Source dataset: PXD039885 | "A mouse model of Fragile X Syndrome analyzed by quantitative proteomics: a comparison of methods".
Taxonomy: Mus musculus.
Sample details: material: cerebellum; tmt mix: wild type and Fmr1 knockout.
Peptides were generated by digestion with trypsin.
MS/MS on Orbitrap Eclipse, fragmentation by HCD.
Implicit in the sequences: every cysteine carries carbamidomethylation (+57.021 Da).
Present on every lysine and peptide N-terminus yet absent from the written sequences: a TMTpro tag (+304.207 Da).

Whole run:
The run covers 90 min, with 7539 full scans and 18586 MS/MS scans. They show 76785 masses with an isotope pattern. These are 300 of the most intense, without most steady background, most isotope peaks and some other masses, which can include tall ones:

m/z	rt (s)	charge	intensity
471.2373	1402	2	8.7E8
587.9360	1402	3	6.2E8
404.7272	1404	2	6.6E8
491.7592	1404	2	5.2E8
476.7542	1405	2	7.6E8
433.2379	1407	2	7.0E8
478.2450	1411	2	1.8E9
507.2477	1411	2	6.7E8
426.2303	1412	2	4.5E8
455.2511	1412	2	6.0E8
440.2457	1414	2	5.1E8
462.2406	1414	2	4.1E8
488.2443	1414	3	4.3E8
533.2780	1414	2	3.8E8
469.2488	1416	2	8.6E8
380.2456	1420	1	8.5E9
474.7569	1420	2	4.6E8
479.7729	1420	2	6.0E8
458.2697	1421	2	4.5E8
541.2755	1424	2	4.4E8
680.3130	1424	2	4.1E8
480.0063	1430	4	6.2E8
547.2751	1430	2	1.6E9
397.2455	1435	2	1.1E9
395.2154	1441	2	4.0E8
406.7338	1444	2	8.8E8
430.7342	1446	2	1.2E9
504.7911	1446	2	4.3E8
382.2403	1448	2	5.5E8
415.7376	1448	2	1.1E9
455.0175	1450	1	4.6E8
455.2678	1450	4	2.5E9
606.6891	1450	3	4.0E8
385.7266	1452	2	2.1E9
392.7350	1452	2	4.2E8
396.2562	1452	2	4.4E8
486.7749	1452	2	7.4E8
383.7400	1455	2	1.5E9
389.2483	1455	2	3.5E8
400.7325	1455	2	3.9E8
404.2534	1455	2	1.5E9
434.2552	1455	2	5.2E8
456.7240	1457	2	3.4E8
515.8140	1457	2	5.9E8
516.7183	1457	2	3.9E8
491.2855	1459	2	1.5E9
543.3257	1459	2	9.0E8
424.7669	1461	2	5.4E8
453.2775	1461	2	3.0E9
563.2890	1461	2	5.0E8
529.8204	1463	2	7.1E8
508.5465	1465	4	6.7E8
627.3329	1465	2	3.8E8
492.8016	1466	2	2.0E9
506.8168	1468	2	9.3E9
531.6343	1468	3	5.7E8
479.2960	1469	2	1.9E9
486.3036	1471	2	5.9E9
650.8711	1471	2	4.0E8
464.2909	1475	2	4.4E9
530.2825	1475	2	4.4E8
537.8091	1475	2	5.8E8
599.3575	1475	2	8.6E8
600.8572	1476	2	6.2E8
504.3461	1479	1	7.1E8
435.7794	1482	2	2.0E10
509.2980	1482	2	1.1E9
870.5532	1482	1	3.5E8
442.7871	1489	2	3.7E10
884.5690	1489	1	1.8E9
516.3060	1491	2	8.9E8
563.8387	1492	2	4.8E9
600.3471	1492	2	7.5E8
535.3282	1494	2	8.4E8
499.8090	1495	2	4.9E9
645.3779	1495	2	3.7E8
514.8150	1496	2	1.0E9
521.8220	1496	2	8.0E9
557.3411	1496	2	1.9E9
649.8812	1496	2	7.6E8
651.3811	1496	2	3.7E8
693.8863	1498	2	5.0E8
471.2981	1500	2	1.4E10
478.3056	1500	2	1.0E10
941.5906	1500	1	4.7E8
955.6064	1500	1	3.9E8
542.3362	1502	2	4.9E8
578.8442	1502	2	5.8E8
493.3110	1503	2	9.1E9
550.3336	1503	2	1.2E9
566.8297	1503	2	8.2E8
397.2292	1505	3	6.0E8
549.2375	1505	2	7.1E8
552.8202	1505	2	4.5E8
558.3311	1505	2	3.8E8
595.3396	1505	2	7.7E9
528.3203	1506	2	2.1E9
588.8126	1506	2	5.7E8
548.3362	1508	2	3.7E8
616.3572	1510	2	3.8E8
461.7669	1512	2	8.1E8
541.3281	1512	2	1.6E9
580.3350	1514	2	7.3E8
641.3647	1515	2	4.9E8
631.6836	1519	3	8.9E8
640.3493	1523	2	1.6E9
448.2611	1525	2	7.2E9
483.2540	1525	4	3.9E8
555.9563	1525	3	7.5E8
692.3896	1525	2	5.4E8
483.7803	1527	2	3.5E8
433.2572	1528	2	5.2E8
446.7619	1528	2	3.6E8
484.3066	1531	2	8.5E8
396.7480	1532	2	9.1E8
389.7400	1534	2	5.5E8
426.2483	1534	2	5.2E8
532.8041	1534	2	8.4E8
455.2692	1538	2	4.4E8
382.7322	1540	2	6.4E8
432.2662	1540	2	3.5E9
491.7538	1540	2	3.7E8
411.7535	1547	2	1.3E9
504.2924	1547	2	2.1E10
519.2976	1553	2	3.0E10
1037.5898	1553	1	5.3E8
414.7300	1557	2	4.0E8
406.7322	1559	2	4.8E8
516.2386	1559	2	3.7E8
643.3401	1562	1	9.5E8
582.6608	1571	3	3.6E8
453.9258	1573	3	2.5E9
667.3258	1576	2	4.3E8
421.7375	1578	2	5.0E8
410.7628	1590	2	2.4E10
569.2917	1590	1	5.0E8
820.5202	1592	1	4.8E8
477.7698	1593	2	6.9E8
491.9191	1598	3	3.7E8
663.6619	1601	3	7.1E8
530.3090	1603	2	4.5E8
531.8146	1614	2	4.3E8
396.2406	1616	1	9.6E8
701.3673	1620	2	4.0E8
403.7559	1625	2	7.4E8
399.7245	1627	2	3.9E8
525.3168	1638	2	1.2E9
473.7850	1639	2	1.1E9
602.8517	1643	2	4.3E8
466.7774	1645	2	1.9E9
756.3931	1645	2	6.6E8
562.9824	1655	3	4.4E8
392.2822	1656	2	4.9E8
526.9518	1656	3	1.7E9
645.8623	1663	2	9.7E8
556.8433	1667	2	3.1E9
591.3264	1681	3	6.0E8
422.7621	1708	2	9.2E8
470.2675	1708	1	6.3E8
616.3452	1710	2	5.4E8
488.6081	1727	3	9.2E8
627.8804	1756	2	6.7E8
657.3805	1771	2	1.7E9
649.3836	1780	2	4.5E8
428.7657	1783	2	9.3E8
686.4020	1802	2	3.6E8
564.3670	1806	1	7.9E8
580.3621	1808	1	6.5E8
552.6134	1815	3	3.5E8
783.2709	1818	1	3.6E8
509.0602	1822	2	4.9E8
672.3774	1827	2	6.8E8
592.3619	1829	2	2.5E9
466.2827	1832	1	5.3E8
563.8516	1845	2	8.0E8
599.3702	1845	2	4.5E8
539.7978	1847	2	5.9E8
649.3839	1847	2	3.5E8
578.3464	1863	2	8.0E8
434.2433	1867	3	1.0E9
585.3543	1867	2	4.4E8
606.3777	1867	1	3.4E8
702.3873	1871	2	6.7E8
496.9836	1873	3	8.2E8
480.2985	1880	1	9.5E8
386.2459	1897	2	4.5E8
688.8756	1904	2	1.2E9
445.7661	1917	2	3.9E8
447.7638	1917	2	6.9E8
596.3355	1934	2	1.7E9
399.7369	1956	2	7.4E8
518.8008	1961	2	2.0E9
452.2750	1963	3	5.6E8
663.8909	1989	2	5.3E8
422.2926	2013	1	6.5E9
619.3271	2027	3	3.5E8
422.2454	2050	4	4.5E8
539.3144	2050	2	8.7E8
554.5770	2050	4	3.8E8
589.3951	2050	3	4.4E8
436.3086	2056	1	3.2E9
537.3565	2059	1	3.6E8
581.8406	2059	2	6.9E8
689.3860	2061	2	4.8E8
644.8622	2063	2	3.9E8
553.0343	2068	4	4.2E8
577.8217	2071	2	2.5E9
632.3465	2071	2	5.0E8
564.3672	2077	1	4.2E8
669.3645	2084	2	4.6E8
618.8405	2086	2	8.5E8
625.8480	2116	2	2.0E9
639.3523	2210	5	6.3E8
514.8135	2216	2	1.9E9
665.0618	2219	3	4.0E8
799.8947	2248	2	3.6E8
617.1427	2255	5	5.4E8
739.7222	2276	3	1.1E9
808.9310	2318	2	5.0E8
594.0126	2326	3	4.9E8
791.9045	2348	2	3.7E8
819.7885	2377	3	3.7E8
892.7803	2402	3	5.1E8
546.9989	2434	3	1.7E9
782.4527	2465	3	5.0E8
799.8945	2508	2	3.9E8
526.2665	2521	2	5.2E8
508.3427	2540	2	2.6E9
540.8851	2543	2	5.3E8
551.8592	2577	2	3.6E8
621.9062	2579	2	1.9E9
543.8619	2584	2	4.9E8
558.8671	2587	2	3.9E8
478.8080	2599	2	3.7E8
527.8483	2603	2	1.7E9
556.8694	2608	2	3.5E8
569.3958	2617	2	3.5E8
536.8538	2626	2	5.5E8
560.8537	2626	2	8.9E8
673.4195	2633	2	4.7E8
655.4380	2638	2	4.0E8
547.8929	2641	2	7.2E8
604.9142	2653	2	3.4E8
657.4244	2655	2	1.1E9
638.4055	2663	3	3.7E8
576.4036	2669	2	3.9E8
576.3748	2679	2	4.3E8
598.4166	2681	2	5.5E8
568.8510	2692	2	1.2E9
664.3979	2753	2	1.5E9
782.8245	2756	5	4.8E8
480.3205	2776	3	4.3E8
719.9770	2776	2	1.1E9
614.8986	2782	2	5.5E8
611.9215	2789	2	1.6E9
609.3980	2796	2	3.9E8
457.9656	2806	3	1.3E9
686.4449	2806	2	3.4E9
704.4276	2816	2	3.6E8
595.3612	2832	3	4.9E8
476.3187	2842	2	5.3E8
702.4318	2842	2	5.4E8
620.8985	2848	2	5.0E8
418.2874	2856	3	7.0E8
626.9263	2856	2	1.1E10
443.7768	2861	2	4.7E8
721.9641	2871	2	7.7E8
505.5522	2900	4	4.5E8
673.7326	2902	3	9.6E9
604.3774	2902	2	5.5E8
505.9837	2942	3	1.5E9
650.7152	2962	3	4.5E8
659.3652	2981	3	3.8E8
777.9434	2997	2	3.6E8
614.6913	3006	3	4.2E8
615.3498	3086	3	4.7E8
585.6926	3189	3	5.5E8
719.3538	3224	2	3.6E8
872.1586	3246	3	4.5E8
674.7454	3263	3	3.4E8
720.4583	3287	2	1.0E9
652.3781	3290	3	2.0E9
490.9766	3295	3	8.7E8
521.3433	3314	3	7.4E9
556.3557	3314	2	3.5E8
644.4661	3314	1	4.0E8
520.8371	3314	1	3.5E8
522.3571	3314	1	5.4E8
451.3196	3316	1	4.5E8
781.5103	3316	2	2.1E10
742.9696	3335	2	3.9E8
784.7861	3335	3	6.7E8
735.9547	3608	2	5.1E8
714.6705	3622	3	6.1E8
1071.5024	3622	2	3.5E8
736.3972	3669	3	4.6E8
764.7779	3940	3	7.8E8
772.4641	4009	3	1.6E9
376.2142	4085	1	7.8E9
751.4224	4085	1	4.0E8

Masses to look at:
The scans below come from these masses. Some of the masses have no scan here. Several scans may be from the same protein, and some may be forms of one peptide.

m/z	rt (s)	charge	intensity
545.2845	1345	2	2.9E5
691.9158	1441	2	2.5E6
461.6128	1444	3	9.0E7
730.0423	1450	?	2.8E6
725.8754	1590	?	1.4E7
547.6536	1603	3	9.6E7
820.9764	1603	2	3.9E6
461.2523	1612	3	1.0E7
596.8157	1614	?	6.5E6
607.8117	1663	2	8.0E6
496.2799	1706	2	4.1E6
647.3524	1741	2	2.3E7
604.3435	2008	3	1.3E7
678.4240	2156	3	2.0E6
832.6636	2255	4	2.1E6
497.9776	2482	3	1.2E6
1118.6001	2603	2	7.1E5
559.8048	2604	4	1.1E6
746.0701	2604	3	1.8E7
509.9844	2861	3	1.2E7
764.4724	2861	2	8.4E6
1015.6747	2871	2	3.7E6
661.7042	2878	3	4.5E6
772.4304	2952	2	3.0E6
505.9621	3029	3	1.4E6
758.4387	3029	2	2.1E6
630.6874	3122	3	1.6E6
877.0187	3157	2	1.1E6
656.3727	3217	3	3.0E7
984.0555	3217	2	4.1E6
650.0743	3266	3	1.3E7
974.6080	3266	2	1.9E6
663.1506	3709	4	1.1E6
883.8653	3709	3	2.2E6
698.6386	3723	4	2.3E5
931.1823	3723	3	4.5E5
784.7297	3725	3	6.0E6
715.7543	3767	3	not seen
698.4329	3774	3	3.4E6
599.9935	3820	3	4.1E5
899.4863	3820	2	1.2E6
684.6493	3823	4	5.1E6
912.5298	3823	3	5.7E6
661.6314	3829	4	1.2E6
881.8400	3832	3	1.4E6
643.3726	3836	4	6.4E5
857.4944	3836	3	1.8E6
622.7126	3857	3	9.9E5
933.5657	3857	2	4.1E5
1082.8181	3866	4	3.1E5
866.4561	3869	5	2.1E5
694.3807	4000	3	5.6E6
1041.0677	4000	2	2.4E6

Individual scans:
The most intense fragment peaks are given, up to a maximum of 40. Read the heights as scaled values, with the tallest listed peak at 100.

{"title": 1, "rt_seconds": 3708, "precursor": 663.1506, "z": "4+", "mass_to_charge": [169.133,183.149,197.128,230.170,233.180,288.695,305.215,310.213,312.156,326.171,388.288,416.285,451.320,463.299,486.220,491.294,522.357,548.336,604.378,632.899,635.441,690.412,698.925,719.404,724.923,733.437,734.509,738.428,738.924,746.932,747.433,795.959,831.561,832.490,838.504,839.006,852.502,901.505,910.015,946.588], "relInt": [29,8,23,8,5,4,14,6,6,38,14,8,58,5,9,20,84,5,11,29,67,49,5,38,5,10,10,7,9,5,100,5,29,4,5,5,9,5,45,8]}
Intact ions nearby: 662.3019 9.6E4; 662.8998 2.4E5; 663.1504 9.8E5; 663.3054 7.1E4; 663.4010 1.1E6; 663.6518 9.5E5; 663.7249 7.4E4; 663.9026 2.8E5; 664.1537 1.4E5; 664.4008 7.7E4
Sequence: WLDLKDNPLDPVLAK, very high, 99%
Assigned peaks: 747.433: b7^2, 522.357: y2, 635.441: y3, 451.320: y1, 690.412: b6^2, 910.015: b10^2, 719.404: b3, 326.171: internal PLD, 169.133: internal PV-CO, 831.561: y5, 632.899: b5^2, 197.128: internal PV, 491.294: b1, 305.215: tag ion, 604.378: b2, 734.509: y4, 738.924: b7-NH3^2, 852.502: b9^2, 946.588: y6, 416.285: y5^2, 738.428: b7-H2O^2, 310.213: internal PVL, 312.156: internal DPV, 901.505: b10-NH3^2, 795.959: b8^2, 463.299: a1, 548.336: internal KD, 832.490: b4

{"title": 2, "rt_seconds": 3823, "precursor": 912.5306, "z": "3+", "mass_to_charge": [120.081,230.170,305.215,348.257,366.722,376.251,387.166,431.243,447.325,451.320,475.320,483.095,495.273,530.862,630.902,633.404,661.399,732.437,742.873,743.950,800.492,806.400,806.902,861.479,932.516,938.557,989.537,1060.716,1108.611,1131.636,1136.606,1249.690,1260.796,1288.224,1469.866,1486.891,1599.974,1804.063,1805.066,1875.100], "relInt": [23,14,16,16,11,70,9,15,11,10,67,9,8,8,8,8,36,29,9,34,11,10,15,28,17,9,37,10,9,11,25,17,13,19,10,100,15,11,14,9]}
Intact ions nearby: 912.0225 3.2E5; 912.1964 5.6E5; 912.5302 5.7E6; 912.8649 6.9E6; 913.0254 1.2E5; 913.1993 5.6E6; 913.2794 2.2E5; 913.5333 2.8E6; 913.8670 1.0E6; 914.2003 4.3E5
Sequence: AVWAEAGFLPEAELLNLRK, very high, 99%
Assigned peaks: 1486.891: y10, 376.251: b1, 475.320: b2, 989.537: b7, 661.399: b3, 743.950: y10^2, 732.437: b4, 861.479: b5, 1136.606: b8, 120.081: immonium F, 932.516: b6, 1249.690: b9, 348.257: a1, 305.215: tag ion, 1599.974: y11, 1805.066: y13 isotope, 1260.796: y8, 800.492: y11^2, 447.325: a2, 1804.063: y13, 1060.716: y6, 451.320: y1, 1469.866: y10-NH3, 1108.611: a8, 387.166: internal WAE, 1875.100: y14, 633.404: a3, 530.862: y6^2, 630.902: y8^2

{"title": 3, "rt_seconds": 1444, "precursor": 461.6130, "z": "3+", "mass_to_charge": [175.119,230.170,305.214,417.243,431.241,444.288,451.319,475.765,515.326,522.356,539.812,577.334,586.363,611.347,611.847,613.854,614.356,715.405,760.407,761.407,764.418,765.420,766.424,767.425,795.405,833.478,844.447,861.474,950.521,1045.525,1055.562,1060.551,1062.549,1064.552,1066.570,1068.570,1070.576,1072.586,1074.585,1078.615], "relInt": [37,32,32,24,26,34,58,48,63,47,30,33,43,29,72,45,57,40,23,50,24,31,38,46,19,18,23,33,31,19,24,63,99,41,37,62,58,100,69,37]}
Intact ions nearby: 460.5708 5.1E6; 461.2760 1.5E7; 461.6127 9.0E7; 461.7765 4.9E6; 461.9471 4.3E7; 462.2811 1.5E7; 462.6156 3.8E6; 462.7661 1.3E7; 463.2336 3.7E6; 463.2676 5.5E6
Sequence: RAAEEAK, high, 90%
Assigned peaks: 515.326: b2-NH3, 451.319: y1, 522.356: y2, 586.363: b3-NH3, 715.405: b4-NH3, 861.474: b5, 305.214: tag ion, 431.241: b5^2, 417.243: y5-H2O^2, 844.447: b5-NH3, 833.478: y5-H2O

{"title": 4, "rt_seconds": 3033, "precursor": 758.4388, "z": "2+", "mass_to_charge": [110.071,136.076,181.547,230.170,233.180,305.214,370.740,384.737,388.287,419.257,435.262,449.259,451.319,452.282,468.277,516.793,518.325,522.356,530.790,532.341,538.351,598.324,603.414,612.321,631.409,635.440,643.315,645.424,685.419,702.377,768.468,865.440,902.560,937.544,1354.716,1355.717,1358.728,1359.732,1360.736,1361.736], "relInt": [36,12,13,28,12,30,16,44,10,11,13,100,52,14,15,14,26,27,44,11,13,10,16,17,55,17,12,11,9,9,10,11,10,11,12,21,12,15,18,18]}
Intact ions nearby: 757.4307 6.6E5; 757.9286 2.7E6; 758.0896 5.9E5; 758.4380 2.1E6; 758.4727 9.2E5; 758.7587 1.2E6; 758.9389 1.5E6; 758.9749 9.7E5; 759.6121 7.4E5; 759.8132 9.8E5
Sequence: YFSYLSK, high, 90%
Assigned peaks: 451.319: y1, 305.214: tag ion, 468.277: b1, 538.351: y2, 136.076: immonium Y, 865.440: b4, 702.377: b3

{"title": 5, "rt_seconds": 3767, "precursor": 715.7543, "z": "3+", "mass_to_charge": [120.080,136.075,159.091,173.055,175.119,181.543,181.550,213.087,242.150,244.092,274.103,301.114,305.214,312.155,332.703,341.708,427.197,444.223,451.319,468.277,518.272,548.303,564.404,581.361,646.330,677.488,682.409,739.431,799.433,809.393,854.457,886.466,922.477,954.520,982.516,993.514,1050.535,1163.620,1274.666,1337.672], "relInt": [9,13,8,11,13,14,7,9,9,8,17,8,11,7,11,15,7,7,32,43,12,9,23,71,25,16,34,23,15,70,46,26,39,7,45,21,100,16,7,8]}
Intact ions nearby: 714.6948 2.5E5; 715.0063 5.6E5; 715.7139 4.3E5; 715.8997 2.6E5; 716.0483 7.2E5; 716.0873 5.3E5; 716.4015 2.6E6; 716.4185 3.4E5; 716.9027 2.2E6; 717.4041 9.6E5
Sequence: YM[+15.9949]LASPDVASILLK, high, 85% or something else, very low, 15%
Assigned peaks: 468.277: b1, 451.319: y1, 886.466: b5, 564.404: y2, 677.488: y3, 799.433: b4, 136.075: immonium Y, 305.214: tag ion, 1337.672: b10-H2O, 312.155: internal PDV

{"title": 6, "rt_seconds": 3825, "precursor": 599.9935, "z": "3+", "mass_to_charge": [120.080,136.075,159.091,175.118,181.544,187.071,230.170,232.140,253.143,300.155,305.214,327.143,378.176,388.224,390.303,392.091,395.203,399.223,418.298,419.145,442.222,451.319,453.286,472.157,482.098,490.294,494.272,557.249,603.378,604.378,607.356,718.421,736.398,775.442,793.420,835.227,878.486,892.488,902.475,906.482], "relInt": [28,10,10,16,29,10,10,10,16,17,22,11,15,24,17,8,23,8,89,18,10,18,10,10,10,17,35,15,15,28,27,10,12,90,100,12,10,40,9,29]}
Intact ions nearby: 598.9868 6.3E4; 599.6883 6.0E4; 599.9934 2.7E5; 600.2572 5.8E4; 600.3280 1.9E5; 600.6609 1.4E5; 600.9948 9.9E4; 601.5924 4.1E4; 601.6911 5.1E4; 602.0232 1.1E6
Sequence: IWNGMVGELVYGR, very high, 99%
Assigned peaks: 793.420: y7, 775.442: b4, 418.298: b1, 892.488: y8, 494.272: y4, 906.482: b5, 604.378: b2, 607.356: y5, 395.203: y3, 305.214: tag ion, 390.303: a1, 300.155: internal GEL, 175.118: y1, 378.176: y3-NH3, 736.398: y6, 232.140: y2, 159.091: immonium W, 136.075: immonium Y, 718.421: b3, 187.071: internal GE, 878.486: a5, 399.223: internal VGEL

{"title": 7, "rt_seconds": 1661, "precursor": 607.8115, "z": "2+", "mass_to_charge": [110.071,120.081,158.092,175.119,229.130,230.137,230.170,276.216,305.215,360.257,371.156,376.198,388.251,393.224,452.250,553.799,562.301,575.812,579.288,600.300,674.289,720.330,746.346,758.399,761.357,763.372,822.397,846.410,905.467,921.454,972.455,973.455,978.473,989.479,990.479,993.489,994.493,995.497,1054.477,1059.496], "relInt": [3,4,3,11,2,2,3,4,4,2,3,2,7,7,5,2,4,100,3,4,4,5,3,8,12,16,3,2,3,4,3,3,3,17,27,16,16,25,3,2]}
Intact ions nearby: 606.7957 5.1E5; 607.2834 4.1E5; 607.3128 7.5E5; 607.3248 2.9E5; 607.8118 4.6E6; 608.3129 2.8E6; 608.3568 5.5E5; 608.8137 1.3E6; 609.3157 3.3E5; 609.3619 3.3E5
Sequence: M[+15.9949]PSGEFAR, very high, 99%
Assigned peaks: 575.812: precursor-CH4SO^2, 763.372: y7, 175.119: y1, 758.399: b5-CH4SO, 393.224: y3, 452.250: b1, 120.081: immonium F, 305.215: tag ion, 579.288: y5, 822.397: b5, 746.346: y7-NH3, 905.467: b6-CH4SO, 158.092: y1-NH3, 229.130: y2-NH3, 376.198: y3-NH3

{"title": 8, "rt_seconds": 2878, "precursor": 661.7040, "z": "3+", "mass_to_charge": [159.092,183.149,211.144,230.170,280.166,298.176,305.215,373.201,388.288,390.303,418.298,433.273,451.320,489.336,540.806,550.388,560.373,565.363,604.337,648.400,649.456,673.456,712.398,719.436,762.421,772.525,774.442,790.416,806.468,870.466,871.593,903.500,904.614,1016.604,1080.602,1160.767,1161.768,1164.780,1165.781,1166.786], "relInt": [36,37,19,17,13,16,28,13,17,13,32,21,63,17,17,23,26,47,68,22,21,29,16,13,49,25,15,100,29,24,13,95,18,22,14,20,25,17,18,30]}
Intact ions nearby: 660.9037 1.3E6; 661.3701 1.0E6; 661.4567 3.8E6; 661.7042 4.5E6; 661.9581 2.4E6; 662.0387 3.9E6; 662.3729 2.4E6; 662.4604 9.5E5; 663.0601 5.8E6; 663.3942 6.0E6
Sequence: QNGWLPISAM[+15.9949]NK, very high, 99%
Assigned peaks: 790.416: b4, 903.500: b5, 604.337: b3, 451.320: y1, 762.421: a4, 565.363: y2, 183.149: internal LP-CO, 159.092: immonium W, 806.468: y5-CH4SO, 305.215: tag ion, 870.466: y5, 1016.604: y7-CH4SO, 648.400: y3-CH4SO, 433.273: b1, 211.144: internal LP, 540.806: y7^2, 298.176: internal PIS, 712.398: y3, 1080.602: y7, 280.166: internal PIS-H2O, 719.436: y4-CH4SO

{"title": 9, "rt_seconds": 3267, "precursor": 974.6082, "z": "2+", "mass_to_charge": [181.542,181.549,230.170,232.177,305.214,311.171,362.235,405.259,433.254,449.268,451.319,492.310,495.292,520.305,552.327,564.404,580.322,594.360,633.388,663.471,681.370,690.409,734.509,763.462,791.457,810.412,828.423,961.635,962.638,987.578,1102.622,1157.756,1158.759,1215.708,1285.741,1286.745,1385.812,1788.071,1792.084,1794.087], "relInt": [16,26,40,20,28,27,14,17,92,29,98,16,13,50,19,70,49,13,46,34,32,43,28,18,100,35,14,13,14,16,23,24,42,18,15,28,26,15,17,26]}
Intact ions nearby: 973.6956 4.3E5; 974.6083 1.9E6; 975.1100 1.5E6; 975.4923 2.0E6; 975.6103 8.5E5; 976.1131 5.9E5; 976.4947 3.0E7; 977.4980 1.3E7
Sequence: GSALGTPVNLAVLK, very high, 99%
Assigned peaks: 791.457: b6, 451.319: y1, 564.404: y2, 520.305: b3, 633.388: b4, 690.409: b5, 663.471: y3, 449.268: b2, 734.509: y4, 305.214: tag ion, 311.171: internal PVN, 1157.756: y8, 763.462: a6, 987.578: b8, 492.310: a3, 1285.741: b11, 962.638: y6 isotope, 362.235: b1, 961.635: y6, 594.360: internal PVNLAV, 495.292: internal PVNLA

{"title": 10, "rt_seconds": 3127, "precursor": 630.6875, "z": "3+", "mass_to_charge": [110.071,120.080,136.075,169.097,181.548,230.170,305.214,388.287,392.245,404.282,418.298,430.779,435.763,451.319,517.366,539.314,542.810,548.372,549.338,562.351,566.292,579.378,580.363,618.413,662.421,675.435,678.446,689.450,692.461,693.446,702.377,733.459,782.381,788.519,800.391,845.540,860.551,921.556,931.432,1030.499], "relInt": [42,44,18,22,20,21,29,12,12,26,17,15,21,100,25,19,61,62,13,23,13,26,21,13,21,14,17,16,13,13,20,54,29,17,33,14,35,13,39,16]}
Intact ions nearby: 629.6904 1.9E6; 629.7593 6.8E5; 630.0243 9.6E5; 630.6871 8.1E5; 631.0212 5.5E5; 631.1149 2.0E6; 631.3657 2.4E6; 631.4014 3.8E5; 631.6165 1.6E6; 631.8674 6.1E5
Sequence: TCFSMVPALQK, very high, 99%
Assigned peaks: 451.319: y1, 120.080: immonium F, 931.432: b5, 860.551: y5, 800.391: b4, 782.381: b4-H2O, 305.214: tag ion, 579.378: y2, 562.351: y2-NH3, 1030.499: b6, 430.779: y5^2, 675.435: y3-NH3, 566.292: b2, 692.461: y3

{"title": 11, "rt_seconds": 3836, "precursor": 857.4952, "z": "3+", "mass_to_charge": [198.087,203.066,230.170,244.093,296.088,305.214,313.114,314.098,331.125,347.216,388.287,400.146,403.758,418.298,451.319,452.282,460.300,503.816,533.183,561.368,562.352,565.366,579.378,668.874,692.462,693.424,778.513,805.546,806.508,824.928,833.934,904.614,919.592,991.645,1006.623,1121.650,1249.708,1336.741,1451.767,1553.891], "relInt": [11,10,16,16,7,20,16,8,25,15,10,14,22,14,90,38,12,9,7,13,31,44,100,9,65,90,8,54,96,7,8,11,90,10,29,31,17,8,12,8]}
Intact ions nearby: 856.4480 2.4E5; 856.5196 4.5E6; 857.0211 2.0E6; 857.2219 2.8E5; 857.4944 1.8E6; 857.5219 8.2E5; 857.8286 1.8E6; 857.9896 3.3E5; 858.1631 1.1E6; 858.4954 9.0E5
Sequence: FIQLLSDQSDQSVLIQK, very high, 99%
Assigned peaks: 579.378: y2, 806.508: b4, 451.319: y1, 919.592: b5, 693.424: b3, 692.462: y3, 805.546: y4, 565.366: b2, 452.282: b1, 1121.650: b7, 562.352: y2-NH3, 1006.623: b6, 331.125: internal SDQ, 305.214: tag ion, 1249.708: b8, 244.093: internal DQ, 313.114: internal SDQ-H2O, 561.368: y2-H2O, 1451.767: b10, 904.614: y5, 203.066: internal SD, 991.645: y6, 778.513: a4, 1336.741: b9

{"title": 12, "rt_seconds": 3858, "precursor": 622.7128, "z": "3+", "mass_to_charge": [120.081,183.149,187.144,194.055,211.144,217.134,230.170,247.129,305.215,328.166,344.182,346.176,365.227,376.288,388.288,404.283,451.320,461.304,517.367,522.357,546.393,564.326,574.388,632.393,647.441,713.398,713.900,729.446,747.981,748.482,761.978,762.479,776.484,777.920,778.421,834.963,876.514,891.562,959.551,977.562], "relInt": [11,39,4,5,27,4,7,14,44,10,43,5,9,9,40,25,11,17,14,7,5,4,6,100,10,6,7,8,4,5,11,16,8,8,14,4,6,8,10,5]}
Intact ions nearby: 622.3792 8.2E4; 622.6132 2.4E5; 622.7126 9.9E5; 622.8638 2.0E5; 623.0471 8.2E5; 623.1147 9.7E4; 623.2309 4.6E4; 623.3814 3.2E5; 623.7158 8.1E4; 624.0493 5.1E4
Sequence: VLDPFTIKPLD, very high, 99%
Assigned peaks: 632.393: b3, 305.215: tag ion, 344.182: y3, 183.149: internal PL-CO, 211.144: internal PL, 404.283: b1, 762.479: b8^2 isotope, 517.367: b2, 247.129: y2, 761.978: b8^2, 120.081: immonium F, 328.166: internal PFT-H2O, 959.551: b6-H2O, 647.441: internal TIK, 376.288: a1, 729.446: b4, 891.562: internal PFTIK, 776.484: y4, 876.514: b5, 346.176: internal PFT, 546.393: internal IK, 977.562: b6

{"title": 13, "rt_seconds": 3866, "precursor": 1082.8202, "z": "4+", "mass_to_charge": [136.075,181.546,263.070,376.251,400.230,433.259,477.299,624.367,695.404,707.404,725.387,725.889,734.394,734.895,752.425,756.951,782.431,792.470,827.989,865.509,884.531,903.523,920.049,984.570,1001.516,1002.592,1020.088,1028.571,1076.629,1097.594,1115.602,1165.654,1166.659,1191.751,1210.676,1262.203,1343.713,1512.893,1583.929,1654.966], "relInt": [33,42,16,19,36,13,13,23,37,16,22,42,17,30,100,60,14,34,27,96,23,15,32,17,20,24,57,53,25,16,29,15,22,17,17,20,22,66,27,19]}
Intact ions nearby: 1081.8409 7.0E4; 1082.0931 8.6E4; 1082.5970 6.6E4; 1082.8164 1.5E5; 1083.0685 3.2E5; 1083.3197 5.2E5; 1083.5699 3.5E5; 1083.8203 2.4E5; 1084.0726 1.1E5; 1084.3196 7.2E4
Sequence: ATFAGLYSLDM[+15.9949]GEEGDQAIAEALAAPSHFVLKPQR, very high, 99%
Assigned peaks: 752.425: b5, 865.509: b6, 1512.893: y10, 756.951: y10^2, 1020.088: y16^2, 1028.571: b7, 695.404: b4, 400.230: y3, 792.470: y11^2, 136.075: immonium Y, 920.049: y14^2, 1115.602: b8, 1583.929: y11, 827.989: y12^2, 1076.629: y17^2, 624.367: b3, 884.531: y13^2, 1343.713: b10, 1262.203: y21^2, 1654.966: y12, 376.251: b1, 1191.751: y7, 1210.676: b9-H2O, 984.570: y15^2, 263.070: internal DM[+15.9949], 1097.594: b8-H2O, 477.299: b2

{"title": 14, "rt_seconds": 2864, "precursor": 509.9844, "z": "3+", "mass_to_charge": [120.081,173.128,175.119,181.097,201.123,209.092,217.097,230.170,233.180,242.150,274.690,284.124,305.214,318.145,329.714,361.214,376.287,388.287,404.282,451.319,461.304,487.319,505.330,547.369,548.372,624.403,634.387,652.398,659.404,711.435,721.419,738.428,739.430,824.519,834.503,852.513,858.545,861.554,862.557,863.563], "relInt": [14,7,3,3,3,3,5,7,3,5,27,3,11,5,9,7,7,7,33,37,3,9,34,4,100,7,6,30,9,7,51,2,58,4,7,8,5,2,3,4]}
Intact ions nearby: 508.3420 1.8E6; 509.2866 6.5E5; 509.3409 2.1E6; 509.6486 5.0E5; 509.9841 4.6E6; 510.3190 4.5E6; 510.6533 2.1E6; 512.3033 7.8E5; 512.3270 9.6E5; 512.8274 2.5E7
Sequence: VTFSLQPK, very high, 99%
Assigned peaks: 548.372: y2, 739.430: b4, 721.419: b4-H2O, 451.319: y1, 505.330: b2, 404.282: b1, 652.398: b3, 274.690: y2^2, 120.081: immonium F, 305.214: tag ion, 659.404: y3-NH3, 487.319: b2-H2O, 852.513: b5, 376.287: a1, 173.128: internal SL-CO, 711.435: a4, 834.503: b5-H2O, 624.403: a3, 634.387: b3-H2O, 242.150: internal LQ, 824.519: a5, 201.123: internal SL

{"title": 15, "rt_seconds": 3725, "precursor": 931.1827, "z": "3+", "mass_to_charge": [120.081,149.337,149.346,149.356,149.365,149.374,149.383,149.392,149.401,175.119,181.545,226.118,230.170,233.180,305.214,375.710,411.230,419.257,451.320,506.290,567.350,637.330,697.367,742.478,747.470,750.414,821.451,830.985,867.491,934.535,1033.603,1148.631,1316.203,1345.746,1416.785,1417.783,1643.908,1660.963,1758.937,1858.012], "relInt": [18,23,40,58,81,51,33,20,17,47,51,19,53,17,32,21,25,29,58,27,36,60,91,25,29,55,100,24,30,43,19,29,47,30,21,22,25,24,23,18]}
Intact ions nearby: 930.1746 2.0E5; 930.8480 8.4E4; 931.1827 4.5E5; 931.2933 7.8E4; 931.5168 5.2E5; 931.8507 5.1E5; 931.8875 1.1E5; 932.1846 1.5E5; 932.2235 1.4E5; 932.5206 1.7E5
Sequence: NSMIALVDNLASKEPYYVR, very high, 99%
Assigned peaks: 821.451: b5, 697.367: y5, 637.330: b3, 750.414: b4, 175.119: y1, 934.535: b6, 305.214: tag ion, 1345.746: y8, 419.257: b1, 1148.631: b8, 506.290: b2, 1643.908: y11, 1758.937: y12, 1417.783: y9 isotope, 1416.785: y9, 1033.603: b7, 1858.012: y13

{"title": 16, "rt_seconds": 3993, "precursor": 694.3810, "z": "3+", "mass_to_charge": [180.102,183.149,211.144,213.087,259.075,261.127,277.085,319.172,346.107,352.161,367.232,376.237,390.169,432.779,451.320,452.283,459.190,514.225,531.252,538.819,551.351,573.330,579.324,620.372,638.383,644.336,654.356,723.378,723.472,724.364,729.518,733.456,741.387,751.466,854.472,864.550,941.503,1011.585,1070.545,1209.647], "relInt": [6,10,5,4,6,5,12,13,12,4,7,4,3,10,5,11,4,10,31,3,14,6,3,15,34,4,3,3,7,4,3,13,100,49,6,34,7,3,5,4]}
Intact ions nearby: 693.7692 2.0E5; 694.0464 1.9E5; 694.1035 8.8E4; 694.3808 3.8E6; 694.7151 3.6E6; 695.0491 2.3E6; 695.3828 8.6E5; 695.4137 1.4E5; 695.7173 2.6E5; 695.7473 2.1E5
Sequence: FVSILM[+15.9949]ESIPLPDRGS, very high, 99%
Assigned peaks: 741.387: y7, 751.466: b4, 864.550: b5, 638.383: b3, 531.252: y5, 620.372: b3-H2O, 551.351: b2, 319.172: y3, 733.456: b4-H2O, 277.085: internal M[+15.9949]E, 452.283: b1, 183.149: internal IP-CO, 514.225: y5-NH3, 723.472: a4, 941.503: y9, 854.472: y8, 259.075: internal M[+15.9949]E-H2O, 1070.545: y10, 261.127: internal LM[+15.9949], 211.144: internal IP, 1209.647: b8-H2O, 213.087: internal PD, 644.336: y6, 724.364: y7-NH3, 723.378: y7-H2O, 390.169: internal LM[+15.9949]E, 579.324: internal PLPDR, 1011.585: b6

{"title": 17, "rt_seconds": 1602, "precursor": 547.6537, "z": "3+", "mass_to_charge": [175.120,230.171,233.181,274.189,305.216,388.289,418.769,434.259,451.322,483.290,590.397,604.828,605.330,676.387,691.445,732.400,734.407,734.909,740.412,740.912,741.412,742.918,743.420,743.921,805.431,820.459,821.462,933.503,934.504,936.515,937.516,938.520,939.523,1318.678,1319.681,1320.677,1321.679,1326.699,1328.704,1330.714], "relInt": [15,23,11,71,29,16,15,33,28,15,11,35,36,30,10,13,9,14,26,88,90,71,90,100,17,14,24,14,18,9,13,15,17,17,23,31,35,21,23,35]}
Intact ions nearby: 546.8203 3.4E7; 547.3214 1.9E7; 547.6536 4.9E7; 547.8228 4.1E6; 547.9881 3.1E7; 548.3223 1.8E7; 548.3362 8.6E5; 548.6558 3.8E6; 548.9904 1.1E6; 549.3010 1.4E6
Sequence: ELEEQTRK, high, 90%
Assigned peaks: 434.259: b1, 676.387: b3, 305.216: tag ion, 451.322: y1, 805.431: b4, 483.290: y5^2, 418.769: y4^2, 590.397: y2-NH3, 691.445: y3-NH3

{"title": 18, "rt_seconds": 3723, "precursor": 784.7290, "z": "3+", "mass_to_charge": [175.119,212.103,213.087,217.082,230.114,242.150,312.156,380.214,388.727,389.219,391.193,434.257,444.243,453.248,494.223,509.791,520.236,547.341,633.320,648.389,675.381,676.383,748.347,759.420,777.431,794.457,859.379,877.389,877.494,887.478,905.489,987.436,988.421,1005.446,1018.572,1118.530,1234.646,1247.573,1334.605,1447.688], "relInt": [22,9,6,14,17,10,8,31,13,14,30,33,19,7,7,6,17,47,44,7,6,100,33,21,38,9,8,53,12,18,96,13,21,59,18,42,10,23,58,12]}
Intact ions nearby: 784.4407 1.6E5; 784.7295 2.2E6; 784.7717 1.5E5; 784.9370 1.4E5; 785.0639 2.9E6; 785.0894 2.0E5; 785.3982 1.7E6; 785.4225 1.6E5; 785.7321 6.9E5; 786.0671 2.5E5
Sequence: ELETQISELQEDLESER, very high, 99%
Assigned peaks: 676.383: b3, 905.489: b5, 1005.446: y8, 1334.605: y11, 877.389: y7, 547.341: b2, 633.320: y5, 1118.530: y9, 777.431: b4, 434.257: b1, 748.347: y6, 391.193: y3, 1247.573: y10, 175.119: y1, 759.420: b4-H2O, 988.421: y8-NH3, 1018.572: b6, 887.478: b5-H2O, 520.236: y4, 230.114: internal TQ, 217.082: internal SE, 987.436: y8-H2O, 1447.688: y12, 877.494: a5, 1234.646: b8, 242.150: internal QI, 212.103: internal TQ-H2O, 859.379: y7-H2O, 494.223: y8-H2O^2, 648.389: a3

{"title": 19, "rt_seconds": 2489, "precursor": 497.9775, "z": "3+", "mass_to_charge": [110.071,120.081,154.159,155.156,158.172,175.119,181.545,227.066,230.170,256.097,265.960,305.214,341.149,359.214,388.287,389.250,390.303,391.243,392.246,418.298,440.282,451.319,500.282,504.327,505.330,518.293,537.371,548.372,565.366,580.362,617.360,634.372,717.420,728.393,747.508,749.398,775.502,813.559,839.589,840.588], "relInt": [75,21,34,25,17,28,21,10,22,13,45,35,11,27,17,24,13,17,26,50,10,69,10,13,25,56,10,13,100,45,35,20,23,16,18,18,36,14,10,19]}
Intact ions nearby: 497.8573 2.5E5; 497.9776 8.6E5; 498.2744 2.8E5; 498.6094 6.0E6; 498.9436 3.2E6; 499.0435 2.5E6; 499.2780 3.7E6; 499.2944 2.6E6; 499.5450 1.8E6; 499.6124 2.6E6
Sequence: LFPLHEK, very high, 99%
Assigned peaks: 565.366: b2, 110.071: immonium H, 451.319: y1, 418.298: b1, 580.362: y2, 775.502: b4, 305.214: tag ion, 359.214: y3^2, 717.420: y3, 120.081: immonium F, 747.508: a4, 390.303: a1, 537.371: a2

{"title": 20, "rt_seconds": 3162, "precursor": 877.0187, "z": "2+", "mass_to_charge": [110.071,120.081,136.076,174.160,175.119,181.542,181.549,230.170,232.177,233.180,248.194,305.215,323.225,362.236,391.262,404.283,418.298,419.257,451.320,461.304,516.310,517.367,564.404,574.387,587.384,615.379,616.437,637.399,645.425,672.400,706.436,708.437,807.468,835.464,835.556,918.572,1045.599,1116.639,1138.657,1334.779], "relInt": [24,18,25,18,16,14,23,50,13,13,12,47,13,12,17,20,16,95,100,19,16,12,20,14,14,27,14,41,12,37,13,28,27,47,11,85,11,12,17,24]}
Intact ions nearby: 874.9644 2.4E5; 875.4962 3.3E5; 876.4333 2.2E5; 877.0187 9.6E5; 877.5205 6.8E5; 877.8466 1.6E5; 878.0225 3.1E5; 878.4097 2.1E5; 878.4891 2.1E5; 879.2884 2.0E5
Sequence: NPVGYPLAWK, very high, 99%
Assigned peaks: 451.320: y1, 419.257: b1, 918.572: y5, 835.464: b5, 305.215: tag ion, 637.399: y2, 672.400: b4, 708.437: y3, 807.468: a5, 615.379: b3, 136.076: immonium Y, 1334.779: y9, 1138.657: y7, 391.262: a1, 516.310: b2, 587.384: a3, 1116.639: b8, 1045.599: b7

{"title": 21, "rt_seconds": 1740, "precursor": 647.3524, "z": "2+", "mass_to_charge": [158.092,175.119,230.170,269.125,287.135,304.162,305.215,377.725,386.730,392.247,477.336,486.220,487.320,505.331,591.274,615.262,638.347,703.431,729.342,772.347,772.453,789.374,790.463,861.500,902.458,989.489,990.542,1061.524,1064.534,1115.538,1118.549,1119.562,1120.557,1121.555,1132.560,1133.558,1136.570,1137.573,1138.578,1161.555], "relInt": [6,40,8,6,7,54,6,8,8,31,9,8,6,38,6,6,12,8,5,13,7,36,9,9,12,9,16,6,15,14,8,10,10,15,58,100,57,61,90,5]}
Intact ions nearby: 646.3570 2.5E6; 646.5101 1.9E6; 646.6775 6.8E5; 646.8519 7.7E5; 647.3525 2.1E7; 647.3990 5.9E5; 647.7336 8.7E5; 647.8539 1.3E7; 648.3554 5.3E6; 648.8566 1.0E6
Sequence: SLPTSAEER, very high, 99%
Assigned peaks: 304.162: y2, 175.119: y1, 505.331: b2, 789.374: y7, 392.247: b1, 990.542: b7, 772.347: y7-NH3, 902.458: y8, 638.347: precursor-H2O^2, 861.500: b6, 790.463: b5, 477.336: a2, 486.220: internal PTSAE, 703.431: b4, 287.135: y2-NH3, 772.453: b5-H2O, 158.092: y1-NH3, 305.215: tag ion, 487.320: b2-H2O, 591.274: y5, 615.262: internal PTSAEE

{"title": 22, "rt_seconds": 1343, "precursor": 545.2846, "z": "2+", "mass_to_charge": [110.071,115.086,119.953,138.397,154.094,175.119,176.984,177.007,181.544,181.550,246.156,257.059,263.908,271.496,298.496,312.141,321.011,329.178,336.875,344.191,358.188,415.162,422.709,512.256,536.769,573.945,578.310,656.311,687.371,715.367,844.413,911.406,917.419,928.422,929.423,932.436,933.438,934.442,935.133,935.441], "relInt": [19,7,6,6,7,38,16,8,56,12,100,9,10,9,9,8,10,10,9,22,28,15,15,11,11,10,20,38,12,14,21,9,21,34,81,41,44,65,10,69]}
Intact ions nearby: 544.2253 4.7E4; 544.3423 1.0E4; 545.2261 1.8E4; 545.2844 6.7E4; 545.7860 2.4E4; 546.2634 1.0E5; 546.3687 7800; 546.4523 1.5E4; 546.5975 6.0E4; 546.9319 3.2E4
Sequence: EGSHEAR, high, 90%
Assigned peaks: 246.156: y2, 656.311: y6, 175.119: y1, 358.188: b4^2, 844.413: b5, 578.310: b3, 110.071: immonium H, 422.709: b5^2, 715.367: b4, 687.371: a4, 512.256: y4, 536.769: precursor-NH3^2

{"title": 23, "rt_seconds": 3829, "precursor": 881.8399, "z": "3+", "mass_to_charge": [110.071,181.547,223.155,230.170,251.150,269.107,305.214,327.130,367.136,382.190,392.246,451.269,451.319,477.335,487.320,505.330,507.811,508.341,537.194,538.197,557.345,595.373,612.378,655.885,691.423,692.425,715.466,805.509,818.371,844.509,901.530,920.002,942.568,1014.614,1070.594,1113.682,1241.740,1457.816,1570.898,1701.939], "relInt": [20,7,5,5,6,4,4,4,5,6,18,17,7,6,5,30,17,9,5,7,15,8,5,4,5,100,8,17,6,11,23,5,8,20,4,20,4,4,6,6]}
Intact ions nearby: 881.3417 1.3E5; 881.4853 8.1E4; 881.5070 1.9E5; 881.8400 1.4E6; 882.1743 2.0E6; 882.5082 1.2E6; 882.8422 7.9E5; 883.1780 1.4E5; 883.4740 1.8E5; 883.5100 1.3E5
Sequence: SIPLEGLVQSELMHLPSGK, very high, 99%
Assigned peaks: 692.425: y4, 505.330: b2, 901.530: b6, 1113.682: b8, 110.071: immonium H, 1014.614: b7, 392.246: b1, 805.509: y5, 844.509: b5, 508.341: y2, 595.373: y3, 942.568: y6, 715.466: b4, 451.319: y1, 251.150: internal HL, 1701.939: b13, 382.190: internal LMH, 1570.898: b12, 477.335: a2, 920.002: b14^2, 223.155: internal HL-CO, 487.320: b2-H2O, 305.214: tag ion, 1457.816: b11, 269.107: internal MH, 1241.740: b9

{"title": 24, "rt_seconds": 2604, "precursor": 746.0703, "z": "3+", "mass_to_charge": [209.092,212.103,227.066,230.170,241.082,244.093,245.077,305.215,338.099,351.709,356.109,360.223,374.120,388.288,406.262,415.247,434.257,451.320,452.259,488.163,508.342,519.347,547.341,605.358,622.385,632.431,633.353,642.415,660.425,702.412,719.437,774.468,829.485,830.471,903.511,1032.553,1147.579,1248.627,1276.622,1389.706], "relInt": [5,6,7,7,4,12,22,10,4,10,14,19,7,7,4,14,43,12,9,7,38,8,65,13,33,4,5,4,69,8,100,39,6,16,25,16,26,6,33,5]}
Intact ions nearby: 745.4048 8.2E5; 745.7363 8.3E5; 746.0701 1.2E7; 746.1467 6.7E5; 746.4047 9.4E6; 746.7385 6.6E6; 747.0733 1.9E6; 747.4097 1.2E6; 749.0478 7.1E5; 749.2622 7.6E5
Sequence: EILNEEDEIQPNGK, very high, 99%
Assigned peaks: 719.437: y4, 660.425: b3, 547.341: b2, 434.257: b1, 774.468: b4, 508.342: y2, 1276.622: b8, 622.385: y3, 1147.579: b7, 903.511: b5, 245.077: internal ED, 360.223: y4^2, 830.471: y5-NH3, 1032.553: b6, 356.109: internal EED-H2O, 605.358: y3-NH3, 244.093: internal NE, 451.320: y1, 305.215: tag ion, 351.709: y4-NH3^2, 702.412: y4-NH3, 519.347: a2, 374.120: internal EED, 488.163: internal NEED, 227.066: internal ED-H2O, 212.103: internal PN, 1248.627: a8, 1389.706: b9, 406.262: a1, 642.415: b3-H2O, 632.431: a3

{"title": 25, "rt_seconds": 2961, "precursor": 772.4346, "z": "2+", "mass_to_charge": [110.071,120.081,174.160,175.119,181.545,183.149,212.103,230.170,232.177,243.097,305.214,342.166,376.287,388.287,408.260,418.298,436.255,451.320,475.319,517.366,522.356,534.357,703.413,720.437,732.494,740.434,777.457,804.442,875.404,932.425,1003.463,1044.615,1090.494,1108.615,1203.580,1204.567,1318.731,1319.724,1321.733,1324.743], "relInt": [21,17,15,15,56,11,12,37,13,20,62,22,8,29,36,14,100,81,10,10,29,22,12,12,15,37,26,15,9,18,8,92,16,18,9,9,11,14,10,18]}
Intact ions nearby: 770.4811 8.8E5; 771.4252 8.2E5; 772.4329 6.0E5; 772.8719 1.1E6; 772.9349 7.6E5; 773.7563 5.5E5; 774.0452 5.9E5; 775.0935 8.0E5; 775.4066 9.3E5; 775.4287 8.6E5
Sequence: MPGLGWM[+15.9949]K, high, 90%
Assigned peaks: 436.255: b1, 1044.615: y7-CH4SO, 451.320: y1, 305.214: tag ion, 740.434: precursor-CH4SO^2, 408.260: a1, 777.457: y4-CH4SO, 534.357: y2-CH4SO, 1108.615: y7, 720.437: y3-CH4SO, 703.413: b4

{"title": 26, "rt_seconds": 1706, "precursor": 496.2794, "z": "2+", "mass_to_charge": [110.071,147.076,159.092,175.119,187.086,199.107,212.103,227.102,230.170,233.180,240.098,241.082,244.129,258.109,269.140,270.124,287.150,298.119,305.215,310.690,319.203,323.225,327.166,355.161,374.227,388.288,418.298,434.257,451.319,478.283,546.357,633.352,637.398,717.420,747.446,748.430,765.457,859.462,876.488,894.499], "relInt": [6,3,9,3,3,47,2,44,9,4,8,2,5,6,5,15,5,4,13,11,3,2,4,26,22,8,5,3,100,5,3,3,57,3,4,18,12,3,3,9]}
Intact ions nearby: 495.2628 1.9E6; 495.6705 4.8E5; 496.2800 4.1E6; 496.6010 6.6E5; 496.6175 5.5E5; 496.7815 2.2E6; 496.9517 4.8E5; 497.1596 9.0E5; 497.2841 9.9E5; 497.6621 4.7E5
Sequence: not identified

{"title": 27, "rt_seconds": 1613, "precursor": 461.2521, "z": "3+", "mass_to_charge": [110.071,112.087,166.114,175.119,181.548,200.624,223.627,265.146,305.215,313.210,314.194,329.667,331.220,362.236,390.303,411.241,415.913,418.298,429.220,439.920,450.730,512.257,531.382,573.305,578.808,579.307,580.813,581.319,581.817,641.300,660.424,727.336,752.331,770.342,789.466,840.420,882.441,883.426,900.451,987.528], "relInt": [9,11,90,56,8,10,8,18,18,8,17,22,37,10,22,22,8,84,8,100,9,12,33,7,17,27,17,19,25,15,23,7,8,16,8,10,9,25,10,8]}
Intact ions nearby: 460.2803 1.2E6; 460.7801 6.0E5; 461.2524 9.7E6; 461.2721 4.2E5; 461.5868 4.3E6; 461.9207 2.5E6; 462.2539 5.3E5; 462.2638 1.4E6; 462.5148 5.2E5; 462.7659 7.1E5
Sequence: IIEEM[+15.9949]DRR, very high, 99%
Assigned peaks: 439.920: precursor-CH4SO^3, 166.114: y2^2, 418.298: b1, 175.119: y1, 331.220: y2, 531.382: b2, 660.424: b3, 390.303: a1, 305.215: tag ion, 314.194: y2-NH3, 112.087: immonium R-NH3, 900.451: y7-CH4SO, 789.466: b4, 223.627: y3^2, 987.528: b6-CH4SO, 429.220: y3-NH3, 313.210: y2-H2O

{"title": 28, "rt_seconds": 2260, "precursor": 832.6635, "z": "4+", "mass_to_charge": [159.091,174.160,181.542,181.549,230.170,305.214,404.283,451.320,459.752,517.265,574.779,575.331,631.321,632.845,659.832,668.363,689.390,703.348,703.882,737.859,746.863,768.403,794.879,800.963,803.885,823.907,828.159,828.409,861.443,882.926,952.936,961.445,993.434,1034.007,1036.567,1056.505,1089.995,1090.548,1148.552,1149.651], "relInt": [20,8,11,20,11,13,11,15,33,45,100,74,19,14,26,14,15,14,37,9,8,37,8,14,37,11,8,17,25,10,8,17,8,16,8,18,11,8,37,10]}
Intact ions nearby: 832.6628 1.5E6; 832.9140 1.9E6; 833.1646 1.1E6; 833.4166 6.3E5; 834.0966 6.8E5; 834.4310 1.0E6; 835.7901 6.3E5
Sequence: RSASPDDDLGSSNWEAADLGNEERK, very high, 99%
Assigned peaks: 574.779: b8^2, 575.331: y7^2, 517.265: b7^2, 1148.552: b8, 703.882: y10^2, 803.885: b13^2, 768.403: y11^2, 459.752: b6^2, 659.832: b10^2, 861.443: y12^2, 159.091: immonium W, 631.321: b9^2, 961.445: b15^2, 828.409: precursor-NH3^4, 1034.007: y16^2, 451.320: y1, 689.390: b4-NH3, 632.845: y8^2, 703.348: b11^2, 668.363: y9^2, 305.214: tag ion, 1089.995: b18^2, 1149.651: y7, 737.859: b12-H2O^2, 828.159: precursor-H2O^4, 746.863: b12^2, 794.879: b13-H2O^2, 952.936: b15-NH3^2, 1090.548: y17^2, 1036.567: y6

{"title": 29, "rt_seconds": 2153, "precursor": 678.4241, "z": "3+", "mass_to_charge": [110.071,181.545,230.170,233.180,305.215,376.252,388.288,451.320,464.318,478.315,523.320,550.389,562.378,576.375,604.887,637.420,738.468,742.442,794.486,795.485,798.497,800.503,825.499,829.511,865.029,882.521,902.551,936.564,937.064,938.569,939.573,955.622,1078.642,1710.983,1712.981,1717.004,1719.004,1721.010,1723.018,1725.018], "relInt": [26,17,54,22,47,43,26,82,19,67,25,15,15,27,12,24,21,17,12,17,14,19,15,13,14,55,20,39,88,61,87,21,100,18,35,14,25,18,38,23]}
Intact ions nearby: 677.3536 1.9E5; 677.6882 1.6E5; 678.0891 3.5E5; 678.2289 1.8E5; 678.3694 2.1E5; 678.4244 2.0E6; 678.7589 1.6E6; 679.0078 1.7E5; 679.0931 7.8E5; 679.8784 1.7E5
Sequence: AFKPVGSTSVK, very high, 99%
Assigned peaks: 1078.642: y8, 451.320: y1, 478.315: b3^2, 882.521: y6, 305.215: tag ion, 376.252: b1, 576.375: b5^2, 523.320: b2, 637.420: y3, 955.622: b3, 738.468: y4, 742.442: b9^2, 825.499: y5, 550.389: y2, 829.511: y10^2, 604.887: b6^2

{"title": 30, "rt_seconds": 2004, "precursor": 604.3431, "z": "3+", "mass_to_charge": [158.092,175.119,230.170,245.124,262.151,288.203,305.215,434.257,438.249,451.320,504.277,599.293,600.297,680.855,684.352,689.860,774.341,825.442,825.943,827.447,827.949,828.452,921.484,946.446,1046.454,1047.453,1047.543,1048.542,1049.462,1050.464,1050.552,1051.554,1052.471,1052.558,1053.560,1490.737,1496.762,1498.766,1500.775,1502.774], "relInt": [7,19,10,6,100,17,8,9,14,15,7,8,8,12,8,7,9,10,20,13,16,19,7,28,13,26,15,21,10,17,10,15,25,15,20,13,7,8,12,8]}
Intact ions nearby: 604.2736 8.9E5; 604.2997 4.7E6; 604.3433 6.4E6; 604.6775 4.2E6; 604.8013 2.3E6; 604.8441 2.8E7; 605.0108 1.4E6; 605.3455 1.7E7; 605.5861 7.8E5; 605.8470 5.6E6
Sequence: GERLDELQDK, moderate, 70% or EALAAEDREAK, very low, 5% or something else, very low, 25%
Different peptides fit this precursor.
Assigned peaks (first sequence): 1052.558: y6 isotope, 1051.554: y6, 451.320: y1, 438.249: b5^2, 680.855: b9^2, 305.215: tag ion

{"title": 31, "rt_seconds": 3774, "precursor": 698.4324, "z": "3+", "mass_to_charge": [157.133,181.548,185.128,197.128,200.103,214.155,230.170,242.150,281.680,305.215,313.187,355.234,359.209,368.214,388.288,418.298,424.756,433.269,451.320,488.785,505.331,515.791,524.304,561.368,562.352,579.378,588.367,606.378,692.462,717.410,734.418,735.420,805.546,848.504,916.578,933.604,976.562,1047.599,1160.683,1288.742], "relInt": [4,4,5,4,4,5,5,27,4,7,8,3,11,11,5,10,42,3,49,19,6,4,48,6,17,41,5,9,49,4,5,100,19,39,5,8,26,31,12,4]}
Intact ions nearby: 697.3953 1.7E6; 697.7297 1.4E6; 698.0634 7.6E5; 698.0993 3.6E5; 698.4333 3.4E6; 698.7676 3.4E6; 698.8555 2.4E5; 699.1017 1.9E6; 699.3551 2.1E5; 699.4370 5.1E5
Sequence: LSTELQALQILQK, very high, 99%
Assigned peaks: 735.420: b4, 692.462: y3, 451.320: y1, 579.378: y2, 848.504: b5, 1047.599: b7, 242.150: internal LQ, 976.562: b6, 805.546: y4, 562.352: y2-NH3, 1160.683: b8, 418.298: b1, 606.378: b3, 933.604: y5, 313.187: internal LQA, 305.215: tag ion, 505.331: b2, 561.368: y2-H2O, 185.128: internal AL, 588.367: b3-H2O, 214.155: internal LQ-CO, 916.578: y5-NH3, 1288.742: b9, 157.133: internal AL-CO, 717.410: b4-H2O, 281.680: y2-NH3^2, 200.103: internal QA, 355.234: internal LQI

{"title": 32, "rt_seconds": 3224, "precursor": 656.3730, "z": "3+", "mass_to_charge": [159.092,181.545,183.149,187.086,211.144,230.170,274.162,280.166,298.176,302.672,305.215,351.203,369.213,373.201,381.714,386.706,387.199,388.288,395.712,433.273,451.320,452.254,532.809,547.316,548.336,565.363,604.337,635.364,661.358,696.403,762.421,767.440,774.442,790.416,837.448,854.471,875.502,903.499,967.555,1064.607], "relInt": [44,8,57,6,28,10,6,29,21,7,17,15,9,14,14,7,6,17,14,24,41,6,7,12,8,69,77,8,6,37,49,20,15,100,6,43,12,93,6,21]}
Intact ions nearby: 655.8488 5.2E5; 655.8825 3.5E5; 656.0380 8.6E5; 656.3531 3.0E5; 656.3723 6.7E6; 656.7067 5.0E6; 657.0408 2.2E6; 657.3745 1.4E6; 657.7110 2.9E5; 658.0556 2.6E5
Against scan 8, this peptide measures about 15.99 Da lighter. Recurring here: scan 8's b1, b3, b4, b5, y1 and y2. Shifted by that mass, divided by the ion's charge: scan 8's y3 to 696.403, y5 to 854.471, y7 to 1064.607, y7^2 to 532.809.
Sequence: QNGWLPISAMNK, very high, 99%
Assigned peaks: 790.416: b4, 903.499: b5, 604.337: b3, 565.363: y2, 183.149: internal LP-CO, 762.421: a4, 159.092: immonium W, 854.471: y5, 451.320: y1, 696.403: y3, 280.166: internal PIS-H2O, 211.144: internal LP, 433.273: b1, 1064.607: y7, 298.176: internal PIS, 767.440: y4, 305.215: tag ion, 547.316: b2, 875.502: a5, 369.213: internal PISA, 548.336: y2-NH3, 532.809: y7^2, 967.555: y6, 837.448: y5-NH3

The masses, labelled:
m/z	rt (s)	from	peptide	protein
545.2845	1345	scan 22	EGSHEAR	Farsa
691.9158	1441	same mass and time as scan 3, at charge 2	RAAEEAK	Rdx
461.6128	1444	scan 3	RAAEEAK	Rdx
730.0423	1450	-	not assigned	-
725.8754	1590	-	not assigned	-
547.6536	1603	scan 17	ELEEQTRK	Rdx
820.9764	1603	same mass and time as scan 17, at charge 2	ELEEQTRK	Rdx
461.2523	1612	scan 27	IIEEM[+15.9949]DRR	Gria3
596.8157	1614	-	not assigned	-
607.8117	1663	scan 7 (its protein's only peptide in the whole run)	M[+15.9949]PSGEFAR	Pcna (rests on one peptide)
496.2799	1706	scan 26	not assigned	-
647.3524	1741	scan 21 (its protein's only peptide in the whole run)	SLPTSAEER	Prrc2c (rests on one peptide)
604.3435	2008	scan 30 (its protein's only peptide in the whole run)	GERLDELQDK (uncertain)	Vamp4, if the peptide is right (rests on one peptide)
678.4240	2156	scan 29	AFKPVGSTSVK	Pdlim5
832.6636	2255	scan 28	RSASPDDDLGSSNWEAADLGNEERK	Smap
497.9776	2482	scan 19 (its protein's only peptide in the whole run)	LFPLHEK	Mdn1 (rests on one peptide)
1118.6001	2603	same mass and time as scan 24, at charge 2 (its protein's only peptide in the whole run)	EILNEEDEIQPNGK	Acsl3 (rests on one peptide)
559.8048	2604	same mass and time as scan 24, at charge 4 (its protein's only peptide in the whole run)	EILNEEDEIQPNGK	Acsl3 (rests on one peptide)
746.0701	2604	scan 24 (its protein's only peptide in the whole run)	EILNEEDEIQPNGK	Acsl3 (rests on one peptide)
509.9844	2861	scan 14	VTFSLQPK	Vwa5a
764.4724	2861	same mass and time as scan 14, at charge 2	VTFSLQPK	Vwa5a
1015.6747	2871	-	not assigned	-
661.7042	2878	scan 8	QNGWLPISAM[+15.9949]NK	Ndufv2
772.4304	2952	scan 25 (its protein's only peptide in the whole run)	MPGLGWM[+15.9949]K	Prune2 (rests on one peptide)
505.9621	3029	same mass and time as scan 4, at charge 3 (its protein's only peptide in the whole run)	YFSYLSK	Ctr9 (rests on one peptide)
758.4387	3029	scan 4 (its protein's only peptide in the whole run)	YFSYLSK	Ctr9 (rests on one peptide)
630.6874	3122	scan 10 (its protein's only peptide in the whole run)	TCFSMVPALQK	Isoc2a (rests on one peptide)
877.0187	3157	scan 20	NPVGYPLAWK	Erap1
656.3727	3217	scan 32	QNGWLPISAMNK	Ndufv2
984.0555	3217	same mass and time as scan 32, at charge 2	QNGWLPISAMNK	Ndufv2
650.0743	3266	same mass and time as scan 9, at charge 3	GSALGTPVNLAVLK	Gria3
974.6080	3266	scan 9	GSALGTPVNLAVLK	Gria3
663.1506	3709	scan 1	WLDLKDNPLDPVLAK	Lrrc59
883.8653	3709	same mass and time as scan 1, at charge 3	WLDLKDNPLDPVLAK	Lrrc59
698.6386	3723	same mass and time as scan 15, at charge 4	NSMIALVDNLASKEPYYVR	Myo1d
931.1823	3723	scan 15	NSMIALVDNLASKEPYYVR	Myo1d
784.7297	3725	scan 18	ELETQISELQEDLESER	Myh9
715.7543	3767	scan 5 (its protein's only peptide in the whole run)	YM[+15.9949]LASPDVASILLK	Slc5a3 (rests on one peptide)
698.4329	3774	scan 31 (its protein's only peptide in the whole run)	LSTELQALQILQK	Fam98b (rests on one peptide)
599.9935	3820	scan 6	IWNGMVGELVYGR	Gria3
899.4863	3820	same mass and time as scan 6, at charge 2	IWNGMVGELVYGR	Gria3
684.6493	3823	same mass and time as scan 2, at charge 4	AVWAEAGFLPEAELLNLRK	Tkt
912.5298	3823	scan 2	AVWAEAGFLPEAELLNLRK	Tkt
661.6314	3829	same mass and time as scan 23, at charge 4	SIPLEGLVQSELMHLPSGK	Farsa
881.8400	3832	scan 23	SIPLEGLVQSELMHLPSGK	Farsa
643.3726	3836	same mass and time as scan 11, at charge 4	FIQLLSDQSDQSVLIQK	Ipo7
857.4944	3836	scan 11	FIQLLSDQSDQSVLIQK	Ipo7
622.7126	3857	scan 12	VLDPFTIKPLD	Tkt
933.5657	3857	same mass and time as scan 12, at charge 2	VLDPFTIKPLD	Tkt
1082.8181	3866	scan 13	ATFAGLYSLDM[+15.9949]GEEGDQAIAEALAAPSHFVLKPQR	Gss
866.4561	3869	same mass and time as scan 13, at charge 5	ATFAGLYSLDM[+15.9949]GEEGDQAIAEALAAPSHFVLKPQR	Gss
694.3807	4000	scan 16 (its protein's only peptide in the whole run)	FVSILM[+15.9949]ESIPLPDRGS	Pnp (rests on one peptide)
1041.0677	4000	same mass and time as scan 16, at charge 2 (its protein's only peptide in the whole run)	FVSILM[+15.9949]ESIPLPDRGS	Pnp (rests on one peptide)

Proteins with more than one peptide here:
- Scans 2 and 12: 2 peptides of Transketolase (Tkt, P40142). These scans cover residues 84-102 and 531-541 of its 623 residues.
- Scans 3 and 17: 2 peptides of Radixin (Rdx, P26043). These scans cover residues 364-371 and 394-400 of its 583 residues.
- Scans 6, 9 and 27: 3 peptides of Glutamate receptor (Gria3, A2VDF5). These scans cover residues 199-206, 483-495 and 765-778 of its 888 residues.
- Scans 22 and 23: 2 peptides of Phenylalanine--tRNA ligase alpha subunit (Farsa, Q8C0C7). These scans cover residues 73-79 and 83-101 of its 508 residues.